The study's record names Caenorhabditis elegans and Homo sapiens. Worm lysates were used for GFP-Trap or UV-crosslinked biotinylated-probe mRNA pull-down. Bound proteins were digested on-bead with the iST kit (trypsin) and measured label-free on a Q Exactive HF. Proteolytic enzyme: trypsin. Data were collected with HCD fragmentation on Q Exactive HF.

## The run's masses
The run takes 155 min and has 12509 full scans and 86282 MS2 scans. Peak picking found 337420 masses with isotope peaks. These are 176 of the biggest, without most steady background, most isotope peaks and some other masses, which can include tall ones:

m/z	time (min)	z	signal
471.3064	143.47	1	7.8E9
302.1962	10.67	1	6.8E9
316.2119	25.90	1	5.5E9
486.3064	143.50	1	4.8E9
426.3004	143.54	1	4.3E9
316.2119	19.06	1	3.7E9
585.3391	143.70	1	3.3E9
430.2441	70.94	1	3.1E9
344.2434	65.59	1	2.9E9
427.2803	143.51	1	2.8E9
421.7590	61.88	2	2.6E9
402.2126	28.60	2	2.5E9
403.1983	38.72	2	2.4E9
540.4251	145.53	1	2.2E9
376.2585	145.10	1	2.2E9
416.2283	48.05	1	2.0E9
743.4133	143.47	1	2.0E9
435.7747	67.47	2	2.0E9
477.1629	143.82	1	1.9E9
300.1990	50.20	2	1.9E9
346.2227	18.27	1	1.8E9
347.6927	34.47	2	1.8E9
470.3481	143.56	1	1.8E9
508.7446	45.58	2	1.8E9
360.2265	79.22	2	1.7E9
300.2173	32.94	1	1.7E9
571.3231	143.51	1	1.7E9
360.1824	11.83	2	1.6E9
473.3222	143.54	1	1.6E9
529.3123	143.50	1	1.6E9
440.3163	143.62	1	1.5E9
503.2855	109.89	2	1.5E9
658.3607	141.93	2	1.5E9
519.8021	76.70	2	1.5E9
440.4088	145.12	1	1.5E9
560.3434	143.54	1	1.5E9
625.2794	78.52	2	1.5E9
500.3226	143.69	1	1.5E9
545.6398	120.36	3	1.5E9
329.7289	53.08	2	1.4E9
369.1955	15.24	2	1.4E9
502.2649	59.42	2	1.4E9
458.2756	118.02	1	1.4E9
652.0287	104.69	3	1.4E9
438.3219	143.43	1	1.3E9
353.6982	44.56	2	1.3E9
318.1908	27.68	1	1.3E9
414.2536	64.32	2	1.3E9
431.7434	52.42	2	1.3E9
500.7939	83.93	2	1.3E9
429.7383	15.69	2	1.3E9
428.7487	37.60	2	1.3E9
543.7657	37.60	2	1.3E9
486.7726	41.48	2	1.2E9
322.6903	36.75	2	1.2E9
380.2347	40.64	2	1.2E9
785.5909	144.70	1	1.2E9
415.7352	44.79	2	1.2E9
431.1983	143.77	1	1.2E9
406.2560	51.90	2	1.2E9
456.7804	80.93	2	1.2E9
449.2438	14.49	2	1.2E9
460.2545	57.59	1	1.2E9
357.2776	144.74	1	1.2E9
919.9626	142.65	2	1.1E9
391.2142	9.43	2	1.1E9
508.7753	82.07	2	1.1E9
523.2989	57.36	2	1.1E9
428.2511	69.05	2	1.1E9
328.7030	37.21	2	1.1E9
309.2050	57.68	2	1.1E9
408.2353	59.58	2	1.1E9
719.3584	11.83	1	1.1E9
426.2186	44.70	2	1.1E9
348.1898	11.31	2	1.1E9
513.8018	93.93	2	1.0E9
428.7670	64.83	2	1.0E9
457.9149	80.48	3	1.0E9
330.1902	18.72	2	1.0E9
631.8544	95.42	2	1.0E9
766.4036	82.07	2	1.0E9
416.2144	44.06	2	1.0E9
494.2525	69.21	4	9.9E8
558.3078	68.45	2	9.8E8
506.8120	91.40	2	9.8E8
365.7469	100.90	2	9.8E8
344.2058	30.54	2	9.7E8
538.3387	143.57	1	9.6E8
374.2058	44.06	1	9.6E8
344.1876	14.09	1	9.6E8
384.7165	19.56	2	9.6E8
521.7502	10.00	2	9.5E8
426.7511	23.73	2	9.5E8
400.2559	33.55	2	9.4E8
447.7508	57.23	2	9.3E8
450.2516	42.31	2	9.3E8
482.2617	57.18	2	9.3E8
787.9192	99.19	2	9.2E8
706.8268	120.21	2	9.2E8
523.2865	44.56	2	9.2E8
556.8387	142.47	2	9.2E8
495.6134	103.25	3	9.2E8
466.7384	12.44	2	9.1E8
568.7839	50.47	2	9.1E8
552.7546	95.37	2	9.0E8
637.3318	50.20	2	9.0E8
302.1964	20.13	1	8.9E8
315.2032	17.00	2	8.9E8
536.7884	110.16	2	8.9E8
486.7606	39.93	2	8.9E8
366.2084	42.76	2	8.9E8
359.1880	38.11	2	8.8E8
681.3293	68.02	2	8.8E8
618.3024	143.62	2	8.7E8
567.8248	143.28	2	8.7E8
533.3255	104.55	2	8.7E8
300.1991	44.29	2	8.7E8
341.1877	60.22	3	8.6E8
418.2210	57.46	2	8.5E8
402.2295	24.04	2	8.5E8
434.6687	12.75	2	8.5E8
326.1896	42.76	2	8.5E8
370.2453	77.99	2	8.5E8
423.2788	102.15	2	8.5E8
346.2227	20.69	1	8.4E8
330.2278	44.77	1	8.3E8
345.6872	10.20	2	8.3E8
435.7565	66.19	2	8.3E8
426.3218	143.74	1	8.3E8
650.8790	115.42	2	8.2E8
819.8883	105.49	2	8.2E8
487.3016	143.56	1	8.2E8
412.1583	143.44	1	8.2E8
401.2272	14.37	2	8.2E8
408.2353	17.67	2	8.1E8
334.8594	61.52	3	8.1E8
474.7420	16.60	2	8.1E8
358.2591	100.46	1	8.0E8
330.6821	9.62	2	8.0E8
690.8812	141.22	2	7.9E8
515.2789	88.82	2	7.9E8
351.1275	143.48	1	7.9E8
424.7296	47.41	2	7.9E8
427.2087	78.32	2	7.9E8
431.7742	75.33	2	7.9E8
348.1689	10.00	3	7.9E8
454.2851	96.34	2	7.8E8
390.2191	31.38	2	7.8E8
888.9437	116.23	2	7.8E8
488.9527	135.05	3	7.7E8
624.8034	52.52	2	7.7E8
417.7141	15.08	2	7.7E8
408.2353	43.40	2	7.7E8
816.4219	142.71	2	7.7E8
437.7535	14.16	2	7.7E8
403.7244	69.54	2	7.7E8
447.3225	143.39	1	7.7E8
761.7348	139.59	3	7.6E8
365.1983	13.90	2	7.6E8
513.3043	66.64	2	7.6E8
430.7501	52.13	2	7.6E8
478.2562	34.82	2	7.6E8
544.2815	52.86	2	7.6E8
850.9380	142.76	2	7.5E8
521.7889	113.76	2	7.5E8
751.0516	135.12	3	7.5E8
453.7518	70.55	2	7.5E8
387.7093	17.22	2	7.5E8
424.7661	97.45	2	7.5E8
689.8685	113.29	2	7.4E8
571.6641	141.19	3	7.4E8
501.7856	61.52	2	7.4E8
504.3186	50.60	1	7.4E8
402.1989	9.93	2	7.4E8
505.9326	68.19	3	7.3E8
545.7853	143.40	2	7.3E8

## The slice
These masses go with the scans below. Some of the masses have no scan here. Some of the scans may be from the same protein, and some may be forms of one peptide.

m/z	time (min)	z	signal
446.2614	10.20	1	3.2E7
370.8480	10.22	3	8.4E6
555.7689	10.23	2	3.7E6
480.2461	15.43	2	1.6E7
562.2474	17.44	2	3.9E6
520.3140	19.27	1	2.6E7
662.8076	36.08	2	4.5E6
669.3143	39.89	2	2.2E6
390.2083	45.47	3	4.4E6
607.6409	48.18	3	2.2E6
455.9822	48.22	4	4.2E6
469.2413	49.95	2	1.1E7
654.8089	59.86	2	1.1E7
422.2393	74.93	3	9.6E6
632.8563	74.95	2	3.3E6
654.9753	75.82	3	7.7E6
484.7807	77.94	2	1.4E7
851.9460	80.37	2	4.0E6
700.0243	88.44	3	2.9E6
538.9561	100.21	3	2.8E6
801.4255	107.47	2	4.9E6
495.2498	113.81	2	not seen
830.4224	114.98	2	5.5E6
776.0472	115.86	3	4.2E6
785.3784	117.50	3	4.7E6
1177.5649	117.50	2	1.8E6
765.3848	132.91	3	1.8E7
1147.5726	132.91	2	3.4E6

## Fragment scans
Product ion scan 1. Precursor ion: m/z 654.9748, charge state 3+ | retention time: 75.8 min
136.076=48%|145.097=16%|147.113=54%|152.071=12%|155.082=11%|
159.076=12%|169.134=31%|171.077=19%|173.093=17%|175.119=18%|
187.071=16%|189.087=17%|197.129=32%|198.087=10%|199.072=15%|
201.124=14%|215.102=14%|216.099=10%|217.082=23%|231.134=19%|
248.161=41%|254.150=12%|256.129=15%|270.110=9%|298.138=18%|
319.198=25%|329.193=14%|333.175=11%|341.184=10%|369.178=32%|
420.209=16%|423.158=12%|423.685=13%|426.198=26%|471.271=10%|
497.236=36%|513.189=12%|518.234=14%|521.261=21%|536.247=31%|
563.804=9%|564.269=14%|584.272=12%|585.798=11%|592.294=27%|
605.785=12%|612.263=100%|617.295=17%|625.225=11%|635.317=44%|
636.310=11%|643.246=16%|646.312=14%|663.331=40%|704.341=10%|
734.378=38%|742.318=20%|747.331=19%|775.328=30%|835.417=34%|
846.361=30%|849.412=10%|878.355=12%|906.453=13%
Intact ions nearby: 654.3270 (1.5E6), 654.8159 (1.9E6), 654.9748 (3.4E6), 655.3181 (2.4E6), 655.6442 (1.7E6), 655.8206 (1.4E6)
Best hit: C(cam)H(ox)DTLVVDTATAAATSGEK (0.70)
Source protein: Ubiquitin-like protein 1-ribosomal protein eS31 fusion protein (rps-27A, P37165), if the peptide is right
Ions assigned:
147.113: y1
333.175: y3
420.209: y4
521.261: y5
592.294: y6
643.246: b5
663.331: y7
742.318: b6
835.417: y9
906.453: y10

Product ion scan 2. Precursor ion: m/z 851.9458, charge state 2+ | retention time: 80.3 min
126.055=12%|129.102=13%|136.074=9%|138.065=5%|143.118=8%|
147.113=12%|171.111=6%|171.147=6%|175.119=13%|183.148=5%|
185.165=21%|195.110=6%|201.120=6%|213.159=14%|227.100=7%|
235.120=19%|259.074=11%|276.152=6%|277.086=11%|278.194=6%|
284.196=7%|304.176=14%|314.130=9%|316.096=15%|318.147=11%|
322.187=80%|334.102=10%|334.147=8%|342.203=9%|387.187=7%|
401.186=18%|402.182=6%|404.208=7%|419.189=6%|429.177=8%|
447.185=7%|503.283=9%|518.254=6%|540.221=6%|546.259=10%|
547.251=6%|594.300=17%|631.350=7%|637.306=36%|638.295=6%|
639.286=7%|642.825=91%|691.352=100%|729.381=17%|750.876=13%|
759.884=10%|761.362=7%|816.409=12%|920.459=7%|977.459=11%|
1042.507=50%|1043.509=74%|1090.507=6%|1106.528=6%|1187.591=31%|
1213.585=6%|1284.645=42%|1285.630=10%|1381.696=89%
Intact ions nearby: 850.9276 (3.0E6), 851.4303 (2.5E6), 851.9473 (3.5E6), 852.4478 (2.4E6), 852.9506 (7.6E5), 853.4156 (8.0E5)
Best hit: LAHPPPLSEGEELASR (0.90)
Source protein: AO13 ankyrin (unc-44, Q17343)
Ions assigned:
175.119: y1
235.120: internal HP
304.176: b3-H2O
322.187: b3
387.187: internal LSEG
594.300: y11^2+
642.825: y12^2+
691.352: y13^2+
750.876: y14-H2O^2+
759.884: y14^2+
977.459: y9
1187.591: y11
1284.645: y12
1381.696: y13
Probable second peptide in the scan: LVEM(ox)GIPESPEVQEK, 2+, precursor 850.93. Ions: y1 147.113, b2 213.159, b3 342.203, y4 503.283, b5 546.259, y6 729.381, y7 816.409, y9 1042.507

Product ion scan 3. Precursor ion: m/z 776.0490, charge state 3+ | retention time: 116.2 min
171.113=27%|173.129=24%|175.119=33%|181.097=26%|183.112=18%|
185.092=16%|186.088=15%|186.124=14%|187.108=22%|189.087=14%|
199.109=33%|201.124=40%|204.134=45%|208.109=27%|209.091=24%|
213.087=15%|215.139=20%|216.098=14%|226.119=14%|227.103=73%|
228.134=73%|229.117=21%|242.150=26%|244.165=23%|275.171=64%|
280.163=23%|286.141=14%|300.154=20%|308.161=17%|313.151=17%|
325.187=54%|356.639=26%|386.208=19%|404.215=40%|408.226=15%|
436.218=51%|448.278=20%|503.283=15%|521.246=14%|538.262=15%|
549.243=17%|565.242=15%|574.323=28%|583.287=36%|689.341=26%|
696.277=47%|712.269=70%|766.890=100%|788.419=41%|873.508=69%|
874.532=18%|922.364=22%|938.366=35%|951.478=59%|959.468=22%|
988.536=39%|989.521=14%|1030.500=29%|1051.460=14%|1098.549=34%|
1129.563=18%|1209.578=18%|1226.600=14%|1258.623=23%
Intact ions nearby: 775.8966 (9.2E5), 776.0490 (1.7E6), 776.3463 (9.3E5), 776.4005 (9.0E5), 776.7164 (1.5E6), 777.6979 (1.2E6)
Best hit: RDNYM(diox)PEISTVDPSQLTSIK (0.40)
Source protein: Small ribosomal subunit protein eS17 (rps-17, O01692), if the peptide is right
Ions assigned:
356.639: b5^2+
448.278: y4
521.246: a4
549.243: b4
712.269: b5
873.508: y8
938.366: b7
988.536: y9
1051.460: b8

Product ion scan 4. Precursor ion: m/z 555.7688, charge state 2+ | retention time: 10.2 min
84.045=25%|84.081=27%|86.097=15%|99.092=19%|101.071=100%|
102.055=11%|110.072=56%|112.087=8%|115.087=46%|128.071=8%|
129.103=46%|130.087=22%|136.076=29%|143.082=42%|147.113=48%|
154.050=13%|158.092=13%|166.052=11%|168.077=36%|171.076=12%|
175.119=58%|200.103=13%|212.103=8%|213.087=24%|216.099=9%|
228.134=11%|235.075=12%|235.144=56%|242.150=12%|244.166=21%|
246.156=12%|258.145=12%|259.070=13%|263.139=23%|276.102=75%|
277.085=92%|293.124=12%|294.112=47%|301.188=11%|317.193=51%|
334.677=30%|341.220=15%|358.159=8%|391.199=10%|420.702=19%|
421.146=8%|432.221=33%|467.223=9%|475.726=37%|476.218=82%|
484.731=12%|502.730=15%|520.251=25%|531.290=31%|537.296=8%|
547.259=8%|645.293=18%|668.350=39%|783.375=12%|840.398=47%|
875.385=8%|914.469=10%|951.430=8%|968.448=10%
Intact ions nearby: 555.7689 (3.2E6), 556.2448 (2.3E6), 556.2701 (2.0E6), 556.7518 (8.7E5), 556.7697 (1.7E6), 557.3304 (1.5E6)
Best hit: AAQGDHVDAAR (0.99)
Source protein: AO13 ankyrin (unc-44, Q17343)
Ions assigned:
84.045: Imm-Q-NH3
101.071: Imm-Q
110.072: Imm-H
112.087: Imm-R-NH3
115.087: a2
143.082: b2
158.092: y1-NH3
175.119: y1
200.103: internal AQ
246.156: y2
317.193: y3
334.677: y6^2+
420.702: y8^2+
432.221: y4
475.726: y9-H2O^2+
476.218: y9-NH3^2+
484.731: y9^2+
520.251: y10^2+
531.290: y5
547.259: precursor-NH3^2+
668.350: y6
783.375: y7
840.398: y8
951.430: y9-NH3
968.448: y9

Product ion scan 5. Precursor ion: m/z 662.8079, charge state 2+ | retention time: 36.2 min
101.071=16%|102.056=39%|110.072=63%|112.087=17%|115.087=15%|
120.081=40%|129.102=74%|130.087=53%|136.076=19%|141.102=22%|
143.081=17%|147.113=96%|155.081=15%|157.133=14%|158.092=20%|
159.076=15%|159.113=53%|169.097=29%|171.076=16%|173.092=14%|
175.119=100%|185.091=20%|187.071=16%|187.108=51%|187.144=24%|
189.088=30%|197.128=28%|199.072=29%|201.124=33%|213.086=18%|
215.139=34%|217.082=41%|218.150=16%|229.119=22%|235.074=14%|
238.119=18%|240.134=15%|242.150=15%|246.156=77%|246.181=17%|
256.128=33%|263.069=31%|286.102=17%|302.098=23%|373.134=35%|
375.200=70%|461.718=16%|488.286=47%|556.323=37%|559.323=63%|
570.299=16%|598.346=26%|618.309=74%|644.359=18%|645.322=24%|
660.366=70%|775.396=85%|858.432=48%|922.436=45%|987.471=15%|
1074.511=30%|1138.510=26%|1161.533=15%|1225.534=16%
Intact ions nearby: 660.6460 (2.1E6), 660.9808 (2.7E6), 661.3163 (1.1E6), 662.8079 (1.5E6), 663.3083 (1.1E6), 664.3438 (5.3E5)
Best hit: VSSEM(ox)DTAIEAR (0.99)
Source protein: SLC (SoLute Carrier) homolog (CELE_F13G3.7, Q19422)
Ions assigned:
102.056: Imm-E
112.087: Imm-R-NH3
158.092: y1-NH3
159.113: a2
169.097: b2-H2O
175.119: y1
187.108: b2
246.156: y2
256.128: b3-H2O
375.200: y3
461.718: y8^2+
488.286: y4
559.323: y5
660.366: y6
775.396: y7
858.432: y8-CH4SO
922.436: y8
987.471: y9-CH4SO
1074.511: y10-CH4SO
1138.510: y10
1225.534: y11

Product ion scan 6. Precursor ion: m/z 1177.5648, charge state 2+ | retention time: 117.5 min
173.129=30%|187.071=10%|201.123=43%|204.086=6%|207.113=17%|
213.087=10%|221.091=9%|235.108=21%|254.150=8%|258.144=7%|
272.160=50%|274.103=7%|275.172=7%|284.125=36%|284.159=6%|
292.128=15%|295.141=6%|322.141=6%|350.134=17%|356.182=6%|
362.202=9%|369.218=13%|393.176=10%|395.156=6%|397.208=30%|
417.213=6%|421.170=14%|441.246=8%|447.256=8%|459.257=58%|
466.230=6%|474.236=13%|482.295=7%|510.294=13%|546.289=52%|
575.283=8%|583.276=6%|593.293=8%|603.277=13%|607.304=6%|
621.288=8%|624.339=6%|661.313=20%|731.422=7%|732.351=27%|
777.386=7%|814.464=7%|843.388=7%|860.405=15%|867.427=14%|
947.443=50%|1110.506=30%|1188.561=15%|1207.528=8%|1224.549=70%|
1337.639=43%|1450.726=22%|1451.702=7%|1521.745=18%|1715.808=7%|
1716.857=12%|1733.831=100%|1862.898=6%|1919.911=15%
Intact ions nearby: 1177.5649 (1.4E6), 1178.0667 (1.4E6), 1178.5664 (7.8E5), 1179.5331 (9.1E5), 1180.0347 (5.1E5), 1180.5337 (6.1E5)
Best hit: SIAYGEPDALINYSQADSPSQK (0.99)
Source protein: AO13 ankyrin (unc-44, Q17343)
Ions assigned:
173.129: a2
187.071: internal GE
201.123: b2
207.113: internal AY-CO
213.087: internal PD
221.091: internal YG
235.108: internal AY
254.150: b3-H2O
258.144: y2-NH3
272.160: b3
274.103: internal ADS
275.172: y2
284.125: internal GEP
292.128: internal AYG
350.134: internal YGE
362.202: y3
397.208: internal PDAL
417.213: b4-H2O
421.170: internal AYGE
441.246: y4-H2O
459.257: y4
474.236: b5-H2O
510.294: internal PDALI
546.289: y5
593.293: a6
603.277: b6-H2O
621.288: b6
624.339: internal PDALIN
661.313: y6
732.351: y7
843.388: y8-NH3
860.405: y8
867.427: y16^2+
947.443: y9
1110.506: y10
1207.528: y11-NH3
1224.549: y11
1337.639: y12
1450.726: y13
1521.745: y14
1715.808: y16-H2O
1733.831: y16
1862.898: y17
1919.911: y18

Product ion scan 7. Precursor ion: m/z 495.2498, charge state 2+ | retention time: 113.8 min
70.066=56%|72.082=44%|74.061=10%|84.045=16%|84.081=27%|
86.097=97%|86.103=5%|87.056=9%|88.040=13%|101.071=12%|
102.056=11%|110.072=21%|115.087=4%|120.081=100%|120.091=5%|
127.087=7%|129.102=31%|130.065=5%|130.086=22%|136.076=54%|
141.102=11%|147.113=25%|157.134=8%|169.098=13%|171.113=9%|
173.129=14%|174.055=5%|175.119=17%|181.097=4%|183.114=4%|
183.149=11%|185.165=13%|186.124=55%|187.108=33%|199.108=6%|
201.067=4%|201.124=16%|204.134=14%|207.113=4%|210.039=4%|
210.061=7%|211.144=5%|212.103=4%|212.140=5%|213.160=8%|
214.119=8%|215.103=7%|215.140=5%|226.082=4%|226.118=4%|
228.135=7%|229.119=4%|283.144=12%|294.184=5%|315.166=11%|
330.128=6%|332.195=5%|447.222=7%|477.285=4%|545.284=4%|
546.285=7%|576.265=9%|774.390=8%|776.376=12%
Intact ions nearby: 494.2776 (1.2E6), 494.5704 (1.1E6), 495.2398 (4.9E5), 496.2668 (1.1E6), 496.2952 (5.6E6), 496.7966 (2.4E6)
Best hit: NVTVEDQGK (0.99)
Source protein: Small ribosomal subunit protein eS17 (rps-17, O01692)
Ions assigned:
72.082: Imm-V
74.061: Imm-T
84.045: Imm-E-H2O
84.081: Imm-K-NH3
87.056: a1
88.040: Imm-D
101.071: Imm-Q
102.056: Imm-E
129.102: y1-H2O
130.086: y1-NH3
147.113: y1
186.124: a2
187.108: y2-NH3
204.134: y2
214.119: b2
315.166: b3
332.195: y3
447.222: y4
576.265: y5
776.376: y7

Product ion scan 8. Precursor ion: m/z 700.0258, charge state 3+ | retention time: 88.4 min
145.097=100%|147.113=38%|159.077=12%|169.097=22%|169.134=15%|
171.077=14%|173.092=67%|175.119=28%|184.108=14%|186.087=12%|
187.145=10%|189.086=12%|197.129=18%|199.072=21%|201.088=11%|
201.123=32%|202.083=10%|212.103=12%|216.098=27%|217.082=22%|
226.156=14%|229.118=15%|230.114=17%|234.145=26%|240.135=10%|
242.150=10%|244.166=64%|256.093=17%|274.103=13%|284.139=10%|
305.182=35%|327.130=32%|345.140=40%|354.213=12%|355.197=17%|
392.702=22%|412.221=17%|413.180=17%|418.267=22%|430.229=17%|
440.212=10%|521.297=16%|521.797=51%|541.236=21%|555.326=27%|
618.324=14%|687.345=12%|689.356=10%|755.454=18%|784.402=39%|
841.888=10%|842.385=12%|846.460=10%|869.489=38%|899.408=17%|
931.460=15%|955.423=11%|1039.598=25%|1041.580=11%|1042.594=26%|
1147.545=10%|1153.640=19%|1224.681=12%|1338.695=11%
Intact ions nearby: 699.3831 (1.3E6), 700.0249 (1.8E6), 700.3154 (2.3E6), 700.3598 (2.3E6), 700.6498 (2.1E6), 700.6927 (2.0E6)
Best hit: AGTDINTSNANGLNSLHLASK (0.99)
Source protein: AO13 ankyrin (unc-44, Q17343)
Ions assigned:
147.113: y1
201.123: y4-NH3^2+
212.103: b3-H2O
230.114: b3
234.145: y2
256.093: internal GTD-H2O
274.103: internal GTD
305.182: y3
327.130: b4-H2O
345.140: b4
418.267: y4
440.212: b5-H2O
555.326: y5
755.454: y7
869.489: y8
1039.598: y10
1153.640: y11
1224.681: y12
1338.695: y13

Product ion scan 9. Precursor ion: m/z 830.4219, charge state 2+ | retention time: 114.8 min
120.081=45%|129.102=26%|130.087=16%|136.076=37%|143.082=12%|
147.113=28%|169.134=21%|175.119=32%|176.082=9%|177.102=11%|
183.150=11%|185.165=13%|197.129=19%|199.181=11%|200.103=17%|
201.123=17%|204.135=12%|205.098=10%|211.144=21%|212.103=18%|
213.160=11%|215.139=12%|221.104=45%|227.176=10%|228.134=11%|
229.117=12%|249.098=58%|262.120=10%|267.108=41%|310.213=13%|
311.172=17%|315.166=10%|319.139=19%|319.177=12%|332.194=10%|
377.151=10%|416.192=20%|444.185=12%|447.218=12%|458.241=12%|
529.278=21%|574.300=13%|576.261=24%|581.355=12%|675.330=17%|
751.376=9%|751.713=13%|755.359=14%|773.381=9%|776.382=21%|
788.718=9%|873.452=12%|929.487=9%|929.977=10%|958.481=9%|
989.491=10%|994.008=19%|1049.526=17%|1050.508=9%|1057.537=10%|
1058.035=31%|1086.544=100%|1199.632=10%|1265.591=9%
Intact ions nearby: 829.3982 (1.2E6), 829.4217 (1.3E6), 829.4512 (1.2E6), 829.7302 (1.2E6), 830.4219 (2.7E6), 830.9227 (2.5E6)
Relative to scan 7, the neutral mass is about 670.34 Da heavier. Shared peaks include scan 7's y1, y2, y3, y4, y5 and y7.
Best hit: AAGFNLPNVTVEDQGK (0.99)
Source protein: Small ribosomal subunit protein eS17 (rps-17, O01692)
Ions assigned:
120.081: Imm-F
129.102: y1-H2O
130.087: y1-NH3
143.082: b2
147.113: y1
200.103: b3
204.135: y2
311.172: internal PNV
315.166: y3-NH3
319.139: internal GFN
332.194: y3
444.185: b5-NH3
447.218: y4
574.300: b6
576.261: y5
675.330: y6
776.382: y7
989.491: y9
1086.544: y10
1199.632: y11

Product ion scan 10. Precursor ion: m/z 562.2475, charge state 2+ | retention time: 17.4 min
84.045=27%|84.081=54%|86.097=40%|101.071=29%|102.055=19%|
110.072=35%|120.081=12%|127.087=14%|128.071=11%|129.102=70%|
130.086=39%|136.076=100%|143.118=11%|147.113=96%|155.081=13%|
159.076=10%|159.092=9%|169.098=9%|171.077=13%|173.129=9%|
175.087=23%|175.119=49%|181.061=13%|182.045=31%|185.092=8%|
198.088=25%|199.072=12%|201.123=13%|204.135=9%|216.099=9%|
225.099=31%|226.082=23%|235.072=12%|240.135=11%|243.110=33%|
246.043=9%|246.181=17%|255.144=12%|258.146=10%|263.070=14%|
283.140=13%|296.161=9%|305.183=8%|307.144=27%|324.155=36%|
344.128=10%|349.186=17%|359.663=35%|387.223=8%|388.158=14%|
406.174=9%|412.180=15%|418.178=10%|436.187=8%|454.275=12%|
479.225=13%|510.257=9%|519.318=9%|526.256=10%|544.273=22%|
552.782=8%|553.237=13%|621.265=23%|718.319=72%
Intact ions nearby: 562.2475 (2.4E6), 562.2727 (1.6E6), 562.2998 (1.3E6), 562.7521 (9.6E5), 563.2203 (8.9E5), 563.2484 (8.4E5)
Best hit: QNYPGQEC(cam)K (0.99)
Source protein: AO13 ankyrin (unc-44, Q17343)
Ions assigned:
84.045: Imm-E-H2O
84.081: Imm-K-NH3
101.071: a1
102.055: Imm-E
127.087: internal PG-CO
129.102: y1-H2O
130.086: y1-NH3
136.076: Imm-Y
147.113: y1
155.081: internal PG
225.099: b2-H2O
226.082: b2-NH3
243.110: b2
283.140: internal PGQ
307.144: y2
359.663: y6^2+
388.158: b3-H2O
406.174: b3
412.180: internal PGQE
418.178: y3-H2O
436.187: y3
553.237: precursor-H2O^2+
621.265: y5
718.319: y6

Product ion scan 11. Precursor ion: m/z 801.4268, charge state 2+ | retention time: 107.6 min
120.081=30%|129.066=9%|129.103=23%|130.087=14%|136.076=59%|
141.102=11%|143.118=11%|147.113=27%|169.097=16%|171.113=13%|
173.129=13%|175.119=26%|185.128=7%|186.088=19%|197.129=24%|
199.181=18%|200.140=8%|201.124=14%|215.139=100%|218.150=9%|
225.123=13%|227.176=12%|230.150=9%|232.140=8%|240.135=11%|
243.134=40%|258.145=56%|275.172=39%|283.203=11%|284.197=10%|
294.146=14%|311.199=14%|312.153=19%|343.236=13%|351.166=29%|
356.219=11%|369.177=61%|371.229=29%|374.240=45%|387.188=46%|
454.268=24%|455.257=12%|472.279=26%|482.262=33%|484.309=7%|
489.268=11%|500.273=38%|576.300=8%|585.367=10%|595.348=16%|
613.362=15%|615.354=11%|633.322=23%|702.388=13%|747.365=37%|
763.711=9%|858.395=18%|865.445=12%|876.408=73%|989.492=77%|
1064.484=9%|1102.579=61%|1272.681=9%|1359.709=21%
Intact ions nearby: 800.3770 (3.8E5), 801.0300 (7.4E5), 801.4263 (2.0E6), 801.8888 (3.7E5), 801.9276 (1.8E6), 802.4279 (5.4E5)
Best hit: EISGLLIENGSDVGAK (0.99)
Source protein: AO13 ankyrin (unc-44, Q17343)
Ions assigned:
129.066: internal GA
129.103: y1-H2O
130.087: y1-NH3
143.118: internal GL-CO
147.113: y1
171.113: internal GL
199.181: internal LL-CO
200.140: y2-H2O
201.124: y2-NH3
215.139: a2
218.150: y2
225.123: b2-H2O
227.176: internal LL
243.134: b2
258.145: y3-NH3
275.172: y3
284.197: internal GLL
312.153: b3-H2O
356.219: internal LIE
369.177: b4-H2O
371.229: internal ISGL
374.240: y4
387.188: b4
472.279: a5
482.262: b5-H2O
489.268: y5
500.273: b5
576.300: y6
595.348: b6-H2O
613.362: b6
633.322: y7
747.365: y8
858.395: y9-H2O
876.408: y9
989.492: y10
1102.579: y11
1272.681: y13
1359.709: y14

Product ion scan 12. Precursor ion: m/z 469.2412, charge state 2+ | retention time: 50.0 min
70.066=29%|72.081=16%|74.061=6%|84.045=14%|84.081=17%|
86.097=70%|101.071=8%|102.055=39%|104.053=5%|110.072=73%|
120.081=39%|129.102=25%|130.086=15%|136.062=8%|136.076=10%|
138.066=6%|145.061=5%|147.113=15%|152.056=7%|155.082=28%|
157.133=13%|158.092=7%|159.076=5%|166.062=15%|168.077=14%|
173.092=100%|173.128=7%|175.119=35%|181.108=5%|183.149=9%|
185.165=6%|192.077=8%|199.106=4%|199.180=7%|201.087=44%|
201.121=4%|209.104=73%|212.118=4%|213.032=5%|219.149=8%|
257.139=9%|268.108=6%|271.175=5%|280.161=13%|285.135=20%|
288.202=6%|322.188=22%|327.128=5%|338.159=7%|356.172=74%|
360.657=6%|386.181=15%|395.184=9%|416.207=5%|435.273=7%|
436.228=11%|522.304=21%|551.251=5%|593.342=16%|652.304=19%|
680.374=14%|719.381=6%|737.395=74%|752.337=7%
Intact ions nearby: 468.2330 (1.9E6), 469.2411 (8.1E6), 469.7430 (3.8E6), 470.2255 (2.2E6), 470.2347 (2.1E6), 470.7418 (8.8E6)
Best hit: AEGSASFLR (0.99)
Source protein: AO13 ankyrin (unc-44, Q17343)
Ions assigned:
84.045: Imm-E-H2O
86.097: Imm-L/I
102.055: Imm-E
120.081: Imm-F
158.092: y1-NH3
173.092: a2
175.119: y1
201.087: b2
271.175: y2-NH3
288.202: y2
327.128: b4-H2O
435.273: y3
522.304: y4
593.342: y5
680.374: y6
719.381: y7-H2O
737.395: y7

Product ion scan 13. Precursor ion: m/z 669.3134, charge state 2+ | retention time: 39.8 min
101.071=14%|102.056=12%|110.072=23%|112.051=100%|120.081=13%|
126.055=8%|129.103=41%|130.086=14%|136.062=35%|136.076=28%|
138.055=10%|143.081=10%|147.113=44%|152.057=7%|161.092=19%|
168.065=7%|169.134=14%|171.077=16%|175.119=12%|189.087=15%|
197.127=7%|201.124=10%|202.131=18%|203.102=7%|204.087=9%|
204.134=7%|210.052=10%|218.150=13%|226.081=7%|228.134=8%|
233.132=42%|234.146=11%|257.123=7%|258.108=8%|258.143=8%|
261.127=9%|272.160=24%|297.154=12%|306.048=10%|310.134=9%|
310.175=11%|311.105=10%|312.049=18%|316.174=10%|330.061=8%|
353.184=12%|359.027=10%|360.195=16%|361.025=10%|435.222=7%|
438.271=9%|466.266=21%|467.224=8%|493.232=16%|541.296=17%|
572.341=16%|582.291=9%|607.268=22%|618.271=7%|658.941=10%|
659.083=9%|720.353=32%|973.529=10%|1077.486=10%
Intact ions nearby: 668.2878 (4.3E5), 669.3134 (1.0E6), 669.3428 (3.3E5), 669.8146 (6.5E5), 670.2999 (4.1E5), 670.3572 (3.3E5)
Best hit: TSSDNILNSGDSK (0.99)
Source protein: Protein adenylyltransferase fic-1 (fic-1, Q23544)
Ions assigned:
129.103: y1-H2O
130.086: y1-NH3
147.113: y1
161.092: a2
171.077: b2-H2O
189.087: b2
234.146: y2
258.108: b3-H2O
607.268: y6
618.271: b6
720.353: y7

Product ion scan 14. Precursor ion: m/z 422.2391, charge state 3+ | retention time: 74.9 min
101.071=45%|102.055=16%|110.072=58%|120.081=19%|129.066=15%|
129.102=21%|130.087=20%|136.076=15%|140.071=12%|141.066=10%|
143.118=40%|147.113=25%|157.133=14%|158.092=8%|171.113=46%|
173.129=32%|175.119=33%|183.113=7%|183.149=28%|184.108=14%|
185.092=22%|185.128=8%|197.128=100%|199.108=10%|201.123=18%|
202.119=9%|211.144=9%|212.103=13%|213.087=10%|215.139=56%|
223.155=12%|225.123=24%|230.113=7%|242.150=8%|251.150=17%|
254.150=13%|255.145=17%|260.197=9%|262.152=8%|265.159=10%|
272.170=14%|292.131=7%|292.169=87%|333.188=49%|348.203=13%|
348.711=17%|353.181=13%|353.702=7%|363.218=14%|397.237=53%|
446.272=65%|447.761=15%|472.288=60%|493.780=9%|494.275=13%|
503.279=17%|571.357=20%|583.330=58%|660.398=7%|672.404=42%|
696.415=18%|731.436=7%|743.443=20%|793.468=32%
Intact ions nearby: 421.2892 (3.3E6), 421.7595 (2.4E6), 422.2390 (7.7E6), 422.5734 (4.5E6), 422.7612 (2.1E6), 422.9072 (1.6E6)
Best hit: ELQTPLHIASR (0.99)
Source protein: AO13 ankyrin (unc-44, Q17343)
Ions assigned:
101.071: Imm-Q
102.055: a1
110.072: Imm-H
157.133: internal IA-CO
158.092: y1-NH3
171.113: internal TP-CO
175.119: y1
183.149: internal PL-CO
185.128: internal IA
199.108: internal TP
202.119: internal QT-CO
211.144: internal PL
212.103: internal QT-H2O
215.139: a2
223.155: internal LH-CO
225.123: b2-H2O
230.113: internal QT
242.150: internal LQ
251.150: internal LH
262.152: y2
292.169: y5^2+
333.188: y3
348.203: internal PLH
348.711: y6^2+
353.181: b3-H2O
397.237: y7^2+
446.272: y4
447.761: y8^2+
503.279: y9-NH3^2+
583.330: y5
696.415: y6
793.468: y7

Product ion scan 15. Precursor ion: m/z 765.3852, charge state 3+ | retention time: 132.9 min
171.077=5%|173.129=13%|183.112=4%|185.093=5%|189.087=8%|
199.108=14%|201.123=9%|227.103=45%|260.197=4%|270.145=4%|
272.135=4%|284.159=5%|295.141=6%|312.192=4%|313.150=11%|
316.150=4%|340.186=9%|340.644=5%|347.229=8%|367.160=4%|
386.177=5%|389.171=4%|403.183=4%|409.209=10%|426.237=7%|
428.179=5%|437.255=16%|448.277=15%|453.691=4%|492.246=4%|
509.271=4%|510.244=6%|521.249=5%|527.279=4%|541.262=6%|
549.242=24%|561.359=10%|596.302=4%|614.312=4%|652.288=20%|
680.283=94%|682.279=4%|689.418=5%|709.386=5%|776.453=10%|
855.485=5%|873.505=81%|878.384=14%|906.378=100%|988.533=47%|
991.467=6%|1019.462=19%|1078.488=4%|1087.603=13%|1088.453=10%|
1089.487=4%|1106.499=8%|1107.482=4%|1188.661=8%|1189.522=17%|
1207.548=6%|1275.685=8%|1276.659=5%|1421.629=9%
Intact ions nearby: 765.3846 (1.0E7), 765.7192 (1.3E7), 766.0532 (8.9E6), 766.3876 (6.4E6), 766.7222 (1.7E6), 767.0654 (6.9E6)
Best hit: RDNYMPEISTVDPSQLTSIK (0.99)
Source protein: Small ribosomal subunit protein eS17 (rps-17, O01692)
Ions assigned:
171.077: internal ST-H2O
173.129: internal IS-CO
183.112: internal IS-H2O
185.093: internal PS
189.087: internal ST
199.108: internal PE-CO
201.123: internal IS
227.103: internal PE
260.197: y2
272.135: b2
295.141: internal PSQ-H2O
313.150: internal PSQ
316.150: internal TVD
340.186: internal PEI
340.644: b5^2+
347.229: y3
386.177: b3
389.171: b6^2+
403.183: internal STVD
426.237: internal PSQL
428.179: internal DPSQ
437.255: y8^2+
448.277: y4
453.691: b7^2+
521.249: a4
527.279: internal PSQLT
549.242: b4
561.359: y5
614.312: internal PSQLTS
652.288: a5
680.283: b5
689.418: y6
776.453: y7
855.485: y8-H2O
873.505: y8
878.384: a7
906.378: b7
988.533: y9
991.467: a8
1019.462: b8
1087.603: y10
1106.499: b9
1188.661: y11
1189.522: b10-H2O
1207.548: b10
1275.685: y12
1421.629: b12

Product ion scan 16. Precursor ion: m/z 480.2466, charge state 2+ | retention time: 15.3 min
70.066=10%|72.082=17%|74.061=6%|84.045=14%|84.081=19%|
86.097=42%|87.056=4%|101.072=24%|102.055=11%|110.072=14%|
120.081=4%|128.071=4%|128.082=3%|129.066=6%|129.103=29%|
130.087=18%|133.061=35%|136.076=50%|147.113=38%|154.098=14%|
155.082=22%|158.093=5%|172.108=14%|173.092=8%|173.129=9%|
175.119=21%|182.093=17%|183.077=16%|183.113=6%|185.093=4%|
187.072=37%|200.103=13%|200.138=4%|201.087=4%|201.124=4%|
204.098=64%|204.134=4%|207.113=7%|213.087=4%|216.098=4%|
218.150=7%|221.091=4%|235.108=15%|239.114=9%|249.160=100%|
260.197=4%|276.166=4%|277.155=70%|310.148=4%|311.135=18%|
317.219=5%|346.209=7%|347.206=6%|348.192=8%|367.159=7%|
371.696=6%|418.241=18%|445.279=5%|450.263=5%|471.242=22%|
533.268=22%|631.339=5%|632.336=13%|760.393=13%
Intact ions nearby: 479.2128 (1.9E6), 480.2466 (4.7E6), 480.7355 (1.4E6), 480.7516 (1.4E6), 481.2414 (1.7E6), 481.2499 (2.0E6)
Best hit: QAQVDAATR (0.90)
Source protein: AO13 ankyrin (unc-44, Q17343)
Ions assigned:
72.082: Imm-V
74.061: Imm-T
84.045: Imm-Q-NH3
101.072: a1
158.093: y1-NH3
172.108: a2
175.119: y1
182.093: b2-H2O
183.077: b2-NH3
200.103: b2
276.166: y2
310.148: b3-H2O
311.135: b3-NH3
347.206: y3
371.696: y7-H2O^2+
418.241: y4
471.242: precursor-H2O^2+
533.268: y5
632.336: y6
760.393: y7

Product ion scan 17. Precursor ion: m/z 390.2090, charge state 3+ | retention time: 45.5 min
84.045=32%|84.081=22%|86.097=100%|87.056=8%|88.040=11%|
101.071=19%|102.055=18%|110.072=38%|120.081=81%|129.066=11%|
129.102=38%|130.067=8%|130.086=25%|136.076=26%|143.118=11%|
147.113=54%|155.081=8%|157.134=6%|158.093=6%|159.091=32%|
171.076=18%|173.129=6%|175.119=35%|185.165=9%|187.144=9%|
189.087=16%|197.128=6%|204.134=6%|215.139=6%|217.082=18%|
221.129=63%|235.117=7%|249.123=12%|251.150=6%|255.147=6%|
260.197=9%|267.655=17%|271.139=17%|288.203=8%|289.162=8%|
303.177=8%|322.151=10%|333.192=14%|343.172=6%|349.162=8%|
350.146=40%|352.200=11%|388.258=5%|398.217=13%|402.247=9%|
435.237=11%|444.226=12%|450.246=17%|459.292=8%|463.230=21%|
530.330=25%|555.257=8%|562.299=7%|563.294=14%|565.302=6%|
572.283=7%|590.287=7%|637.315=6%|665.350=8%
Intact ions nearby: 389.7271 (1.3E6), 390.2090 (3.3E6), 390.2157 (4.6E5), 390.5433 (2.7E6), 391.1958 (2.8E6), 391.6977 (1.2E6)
Best hit: QTHLVEQWK (0.80)
Source protein: PAN2-PAN3 deadenylation complex subunit PAN3 (panl-3, P34653), if the peptide is right
Ions assigned:
84.045: Imm-E-H2O
84.081: Imm-K-NH3
86.097: Imm-L/I
101.071: a1
102.055: Imm-E
110.072: Imm-H
129.102: y1-H2O
130.086: y1-NH3
147.113: y1
159.091: Imm-W
333.192: y2
349.162: b3-H2O
350.146: b3-NH3
352.200: internal THL
444.226: y3-NH3
463.230: b4-NH3
562.299: b5-NH3
572.283: y4-H2O
590.287: y4

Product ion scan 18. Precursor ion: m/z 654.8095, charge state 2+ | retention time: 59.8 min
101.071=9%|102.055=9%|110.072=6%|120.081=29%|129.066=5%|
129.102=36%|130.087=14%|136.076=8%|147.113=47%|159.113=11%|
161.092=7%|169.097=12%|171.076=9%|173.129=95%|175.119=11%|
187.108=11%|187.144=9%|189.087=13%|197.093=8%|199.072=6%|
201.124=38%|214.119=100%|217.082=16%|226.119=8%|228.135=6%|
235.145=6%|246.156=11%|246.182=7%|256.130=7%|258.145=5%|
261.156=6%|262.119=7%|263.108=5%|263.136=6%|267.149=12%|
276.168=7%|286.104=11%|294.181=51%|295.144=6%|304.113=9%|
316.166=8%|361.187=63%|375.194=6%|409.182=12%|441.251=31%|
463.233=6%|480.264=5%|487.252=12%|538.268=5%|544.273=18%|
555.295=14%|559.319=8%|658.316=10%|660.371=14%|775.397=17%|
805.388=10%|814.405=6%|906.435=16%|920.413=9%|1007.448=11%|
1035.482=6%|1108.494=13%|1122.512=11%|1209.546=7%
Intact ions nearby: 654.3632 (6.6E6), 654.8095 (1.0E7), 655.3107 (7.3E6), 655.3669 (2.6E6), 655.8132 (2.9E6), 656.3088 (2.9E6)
Compared with scan 5, the neutral mass is about 16.00 Da lighter. The peaks in common include that scan's b2, y1, y2, y3, y5, y6 and y7. Shifted by that mass: that scan's y8 to 906.435, y10 to 1122.512, y11 to 1209.546.
Best hit: VSSEMDTAIEAR (0.90)
Source protein: SLC (SoLute Carrier) homolog (CELE_F13G3.7, Q19422)
Ions assigned:
102.055: Imm-E
159.113: a2
169.097: b2-H2O
175.119: y1
187.108: b2
246.156: y2
256.130: b3-H2O
375.194: y3
559.319: y5
660.371: y6
775.397: y7
906.435: y8
1035.482: y9
1122.512: y10
1209.546: y11

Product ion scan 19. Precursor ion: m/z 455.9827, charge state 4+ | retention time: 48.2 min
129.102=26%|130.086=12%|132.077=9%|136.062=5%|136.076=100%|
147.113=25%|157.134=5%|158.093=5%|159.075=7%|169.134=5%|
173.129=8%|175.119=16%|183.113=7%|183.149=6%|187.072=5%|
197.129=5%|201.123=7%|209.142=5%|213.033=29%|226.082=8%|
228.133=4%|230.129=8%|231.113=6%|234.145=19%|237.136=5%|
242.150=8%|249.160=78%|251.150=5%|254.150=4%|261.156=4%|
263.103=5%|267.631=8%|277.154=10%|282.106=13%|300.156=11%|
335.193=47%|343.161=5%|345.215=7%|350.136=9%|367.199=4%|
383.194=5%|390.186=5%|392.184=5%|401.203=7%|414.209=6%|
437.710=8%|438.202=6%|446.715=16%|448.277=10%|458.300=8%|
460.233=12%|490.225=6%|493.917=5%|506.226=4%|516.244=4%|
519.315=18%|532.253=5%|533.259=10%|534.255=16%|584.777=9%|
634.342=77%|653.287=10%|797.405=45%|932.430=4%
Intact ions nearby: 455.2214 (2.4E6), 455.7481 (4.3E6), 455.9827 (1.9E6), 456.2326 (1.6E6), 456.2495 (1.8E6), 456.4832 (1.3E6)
Best hit: NQVTPLHVAAHYNNDK (0.99)
Source protein: AO13 ankyrin (unc-44, Q17343)
Ions assigned:
129.102: y1-H2O
130.086: y1-NH3
136.076: Imm-Y
147.113: y1
226.082: b2-NH3
242.150: internal VAA
390.186: y10^3+
460.233: y12^3+
490.225: y4
493.917: y13^3+
516.244: y9^2+
584.777: y10^2+
653.287: y5
932.430: y8
Probable second peptide in the scan: LYDAITSK, 2+, precursor 455.75. Ions: y2 234.145, b2 277.154, y3 335.193, b3 392.184, y4 448.277, y5 519.315, y6 634.342, y7 797.405

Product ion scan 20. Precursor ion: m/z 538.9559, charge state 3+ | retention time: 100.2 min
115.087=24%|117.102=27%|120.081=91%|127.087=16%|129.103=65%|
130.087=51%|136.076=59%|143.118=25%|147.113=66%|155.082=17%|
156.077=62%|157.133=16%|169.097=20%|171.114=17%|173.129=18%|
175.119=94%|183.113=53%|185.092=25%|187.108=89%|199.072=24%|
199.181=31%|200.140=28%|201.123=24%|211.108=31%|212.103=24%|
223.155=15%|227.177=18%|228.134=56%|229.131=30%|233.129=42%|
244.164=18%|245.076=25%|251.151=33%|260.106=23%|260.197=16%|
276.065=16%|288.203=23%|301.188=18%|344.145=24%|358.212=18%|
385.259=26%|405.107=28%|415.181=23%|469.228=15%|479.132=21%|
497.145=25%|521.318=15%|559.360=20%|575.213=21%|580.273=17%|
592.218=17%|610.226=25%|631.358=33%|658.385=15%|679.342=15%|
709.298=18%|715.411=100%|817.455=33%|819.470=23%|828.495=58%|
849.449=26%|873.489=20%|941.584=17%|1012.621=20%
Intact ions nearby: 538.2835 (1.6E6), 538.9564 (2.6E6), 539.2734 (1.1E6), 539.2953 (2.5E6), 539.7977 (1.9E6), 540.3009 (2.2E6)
Best hit: VC(cam)DEVAIIGSK(cm)PLR (0.75)
Source protein: Small ribosomal subunit protein eS17 (rps-17, O01692), if the peptide is right
Ions assigned:
175.119: y1
260.106: b2
288.203: y2
358.212: y6^2+
385.259: y3
658.385: y5
715.411: y6
828.495: y7
941.584: y8
1012.621: y9

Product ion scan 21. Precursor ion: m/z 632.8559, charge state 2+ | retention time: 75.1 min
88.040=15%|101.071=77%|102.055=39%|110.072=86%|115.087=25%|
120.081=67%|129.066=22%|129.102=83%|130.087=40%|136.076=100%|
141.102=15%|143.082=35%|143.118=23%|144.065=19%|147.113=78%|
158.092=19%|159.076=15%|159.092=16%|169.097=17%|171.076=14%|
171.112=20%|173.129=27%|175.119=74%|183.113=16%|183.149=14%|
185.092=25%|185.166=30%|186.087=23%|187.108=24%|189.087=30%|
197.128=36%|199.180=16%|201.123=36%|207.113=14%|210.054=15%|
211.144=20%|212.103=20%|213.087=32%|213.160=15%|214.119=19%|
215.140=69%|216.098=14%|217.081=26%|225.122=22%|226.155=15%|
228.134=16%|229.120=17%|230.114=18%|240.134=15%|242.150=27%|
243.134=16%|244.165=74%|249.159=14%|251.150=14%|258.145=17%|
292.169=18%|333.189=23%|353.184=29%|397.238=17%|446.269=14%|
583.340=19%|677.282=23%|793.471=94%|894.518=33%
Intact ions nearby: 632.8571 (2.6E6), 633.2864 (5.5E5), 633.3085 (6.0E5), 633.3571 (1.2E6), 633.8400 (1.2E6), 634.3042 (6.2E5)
Same neutral mass as scan 14, at another charge and at about the same time. Recurring here: that scan's y1, y3, y4, y5^2+, y7 and y7^2+.
Best hit: ELQTPLHIASR (0.99)
Source protein: AO13 ankyrin (unc-44, Q17343)
Ions assigned:
101.071: Imm-Q
102.055: a1
110.072: Imm-H
158.092: y1-NH3
175.119: y1
215.140: a2
225.122: b2-H2O
243.134: b2
292.169: y5^2+
333.189: y3
353.184: b3-H2O
397.238: y7^2+
446.269: y4
793.471: y7
894.518: y8

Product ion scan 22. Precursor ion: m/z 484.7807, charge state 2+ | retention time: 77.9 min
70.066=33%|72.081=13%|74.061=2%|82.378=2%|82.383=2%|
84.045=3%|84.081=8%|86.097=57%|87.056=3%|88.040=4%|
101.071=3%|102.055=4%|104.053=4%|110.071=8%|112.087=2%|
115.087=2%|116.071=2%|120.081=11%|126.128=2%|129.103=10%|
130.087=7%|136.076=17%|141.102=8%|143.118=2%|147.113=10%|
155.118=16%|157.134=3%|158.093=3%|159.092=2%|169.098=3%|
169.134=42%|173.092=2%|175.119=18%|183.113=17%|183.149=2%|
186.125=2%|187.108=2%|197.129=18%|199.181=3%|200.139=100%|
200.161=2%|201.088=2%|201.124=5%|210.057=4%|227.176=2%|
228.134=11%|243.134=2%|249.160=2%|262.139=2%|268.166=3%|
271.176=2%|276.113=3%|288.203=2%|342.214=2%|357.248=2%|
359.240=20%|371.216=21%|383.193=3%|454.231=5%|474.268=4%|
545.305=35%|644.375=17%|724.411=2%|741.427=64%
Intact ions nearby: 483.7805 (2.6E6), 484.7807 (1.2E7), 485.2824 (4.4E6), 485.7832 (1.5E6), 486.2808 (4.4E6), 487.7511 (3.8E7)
Best hit: NIPVADAIR (0.99)
Source protein: SLC (SoLute Carrier) homolog (CELE_F13G3.7, Q19422)
Ions assigned:
70.066: Imm-P
72.081: Imm-V
86.097: Imm-L/I
87.056: a1
88.040: Imm-D
112.087: Imm-R-NH3
158.093: y1-NH3
169.134: internal PV-CO
175.119: y1
197.129: internal PV
200.139: a2
228.134: b2
268.166: internal PVA
271.176: y2-NH3
288.203: y2
342.214: y3-NH3
359.240: y3
371.216: y7^2+
383.193: internal PVAD
454.231: internal PVADA
474.268: y4
545.305: y5
644.375: y6
741.427: y7

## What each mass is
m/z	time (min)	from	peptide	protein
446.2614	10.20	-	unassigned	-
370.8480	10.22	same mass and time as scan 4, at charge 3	AAQGDHVDAAR	unc-44
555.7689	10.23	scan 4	AAQGDHVDAAR	unc-44
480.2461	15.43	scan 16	QAQVDAATR	unc-44
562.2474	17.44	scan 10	QNYPGQEC(cam)K	unc-44
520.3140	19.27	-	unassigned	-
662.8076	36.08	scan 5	VSSEM(ox)DTAIEAR	SLC (SoLute Carrier) homolog (Q19422)
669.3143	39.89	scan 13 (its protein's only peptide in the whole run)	TSSDNILNSGDSK	fic-1 (rests on one peptide)
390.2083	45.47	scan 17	QTHLVEQWK (uncertain)	panl-3, if the peptide is right
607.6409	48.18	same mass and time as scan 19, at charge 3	NQVTPLHVAAHYNNDK	unc-44
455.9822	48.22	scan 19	NQVTPLHVAAHYNNDK	unc-44
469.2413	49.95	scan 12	AEGSASFLR	unc-44
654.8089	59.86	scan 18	VSSEMDTAIEAR	SLC (SoLute Carrier) homolog (Q19422)
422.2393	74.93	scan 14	ELQTPLHIASR	unc-44
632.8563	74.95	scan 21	ELQTPLHIASR	unc-44
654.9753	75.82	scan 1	C(cam)H(ox)DTLVVDTATAAATSGEK (uncertain)	rps-27A, if the peptide is right
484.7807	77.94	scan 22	NIPVADAIR	SLC (SoLute Carrier) homolog (Q19422)
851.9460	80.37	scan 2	LAHPPPLSEGEELASR	unc-44
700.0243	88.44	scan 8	AGTDINTSNANGLNSLHLASK	unc-44
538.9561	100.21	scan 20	VC(cam)DEVAIIGSK(cm)PLR (uncertain)	rps-17, if the peptide is right
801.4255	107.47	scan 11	EISGLLIENGSDVGAK	unc-44
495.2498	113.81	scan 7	NVTVEDQGK	rps-17
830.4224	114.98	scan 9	AAGFNLPNVTVEDQGK	rps-17
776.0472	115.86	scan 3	RDNYM(diox)PEISTVDPSQLTSIK (only a guess)	rps-17, if the peptide is right
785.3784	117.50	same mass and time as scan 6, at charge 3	SIAYGEPDALINYSQADSPSQK	unc-44
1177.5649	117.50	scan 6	SIAYGEPDALINYSQADSPSQK	unc-44
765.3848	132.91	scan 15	RDNYMPEISTVDPSQLTSIK	rps-17
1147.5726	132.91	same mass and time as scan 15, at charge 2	RDNYMPEISTVDPSQLTSIK	rps-17

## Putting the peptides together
- Scans 2, 4, 6, 8, 10, 11, 12, 14, 16, 19 and 21: 10 peptides of AO13 ankyrin (unc-44, Q17343). These scans cover residues 31-39, 55-75, 89-97, 333-343, 490-500, 589-604, 670-685, 1054-1069, 1537-1545 and 1579-1600 of its 6994 residues.
- Scans 5, 18 and 22: 2 peptides of SLC (SoLute Carrier) homolog (CELE_F13G3.7, Q19422). These scans cover residues 10-21 and 190-198 of its 373 residues.
- Scans 7, 9 and 15: 3 peptides of Small ribosomal subunit protein eS17 (rps-17, O01692). These scans cover residues 81-100 and 111-126 of its 130 residues. Scans 3 and 20 may belong here too.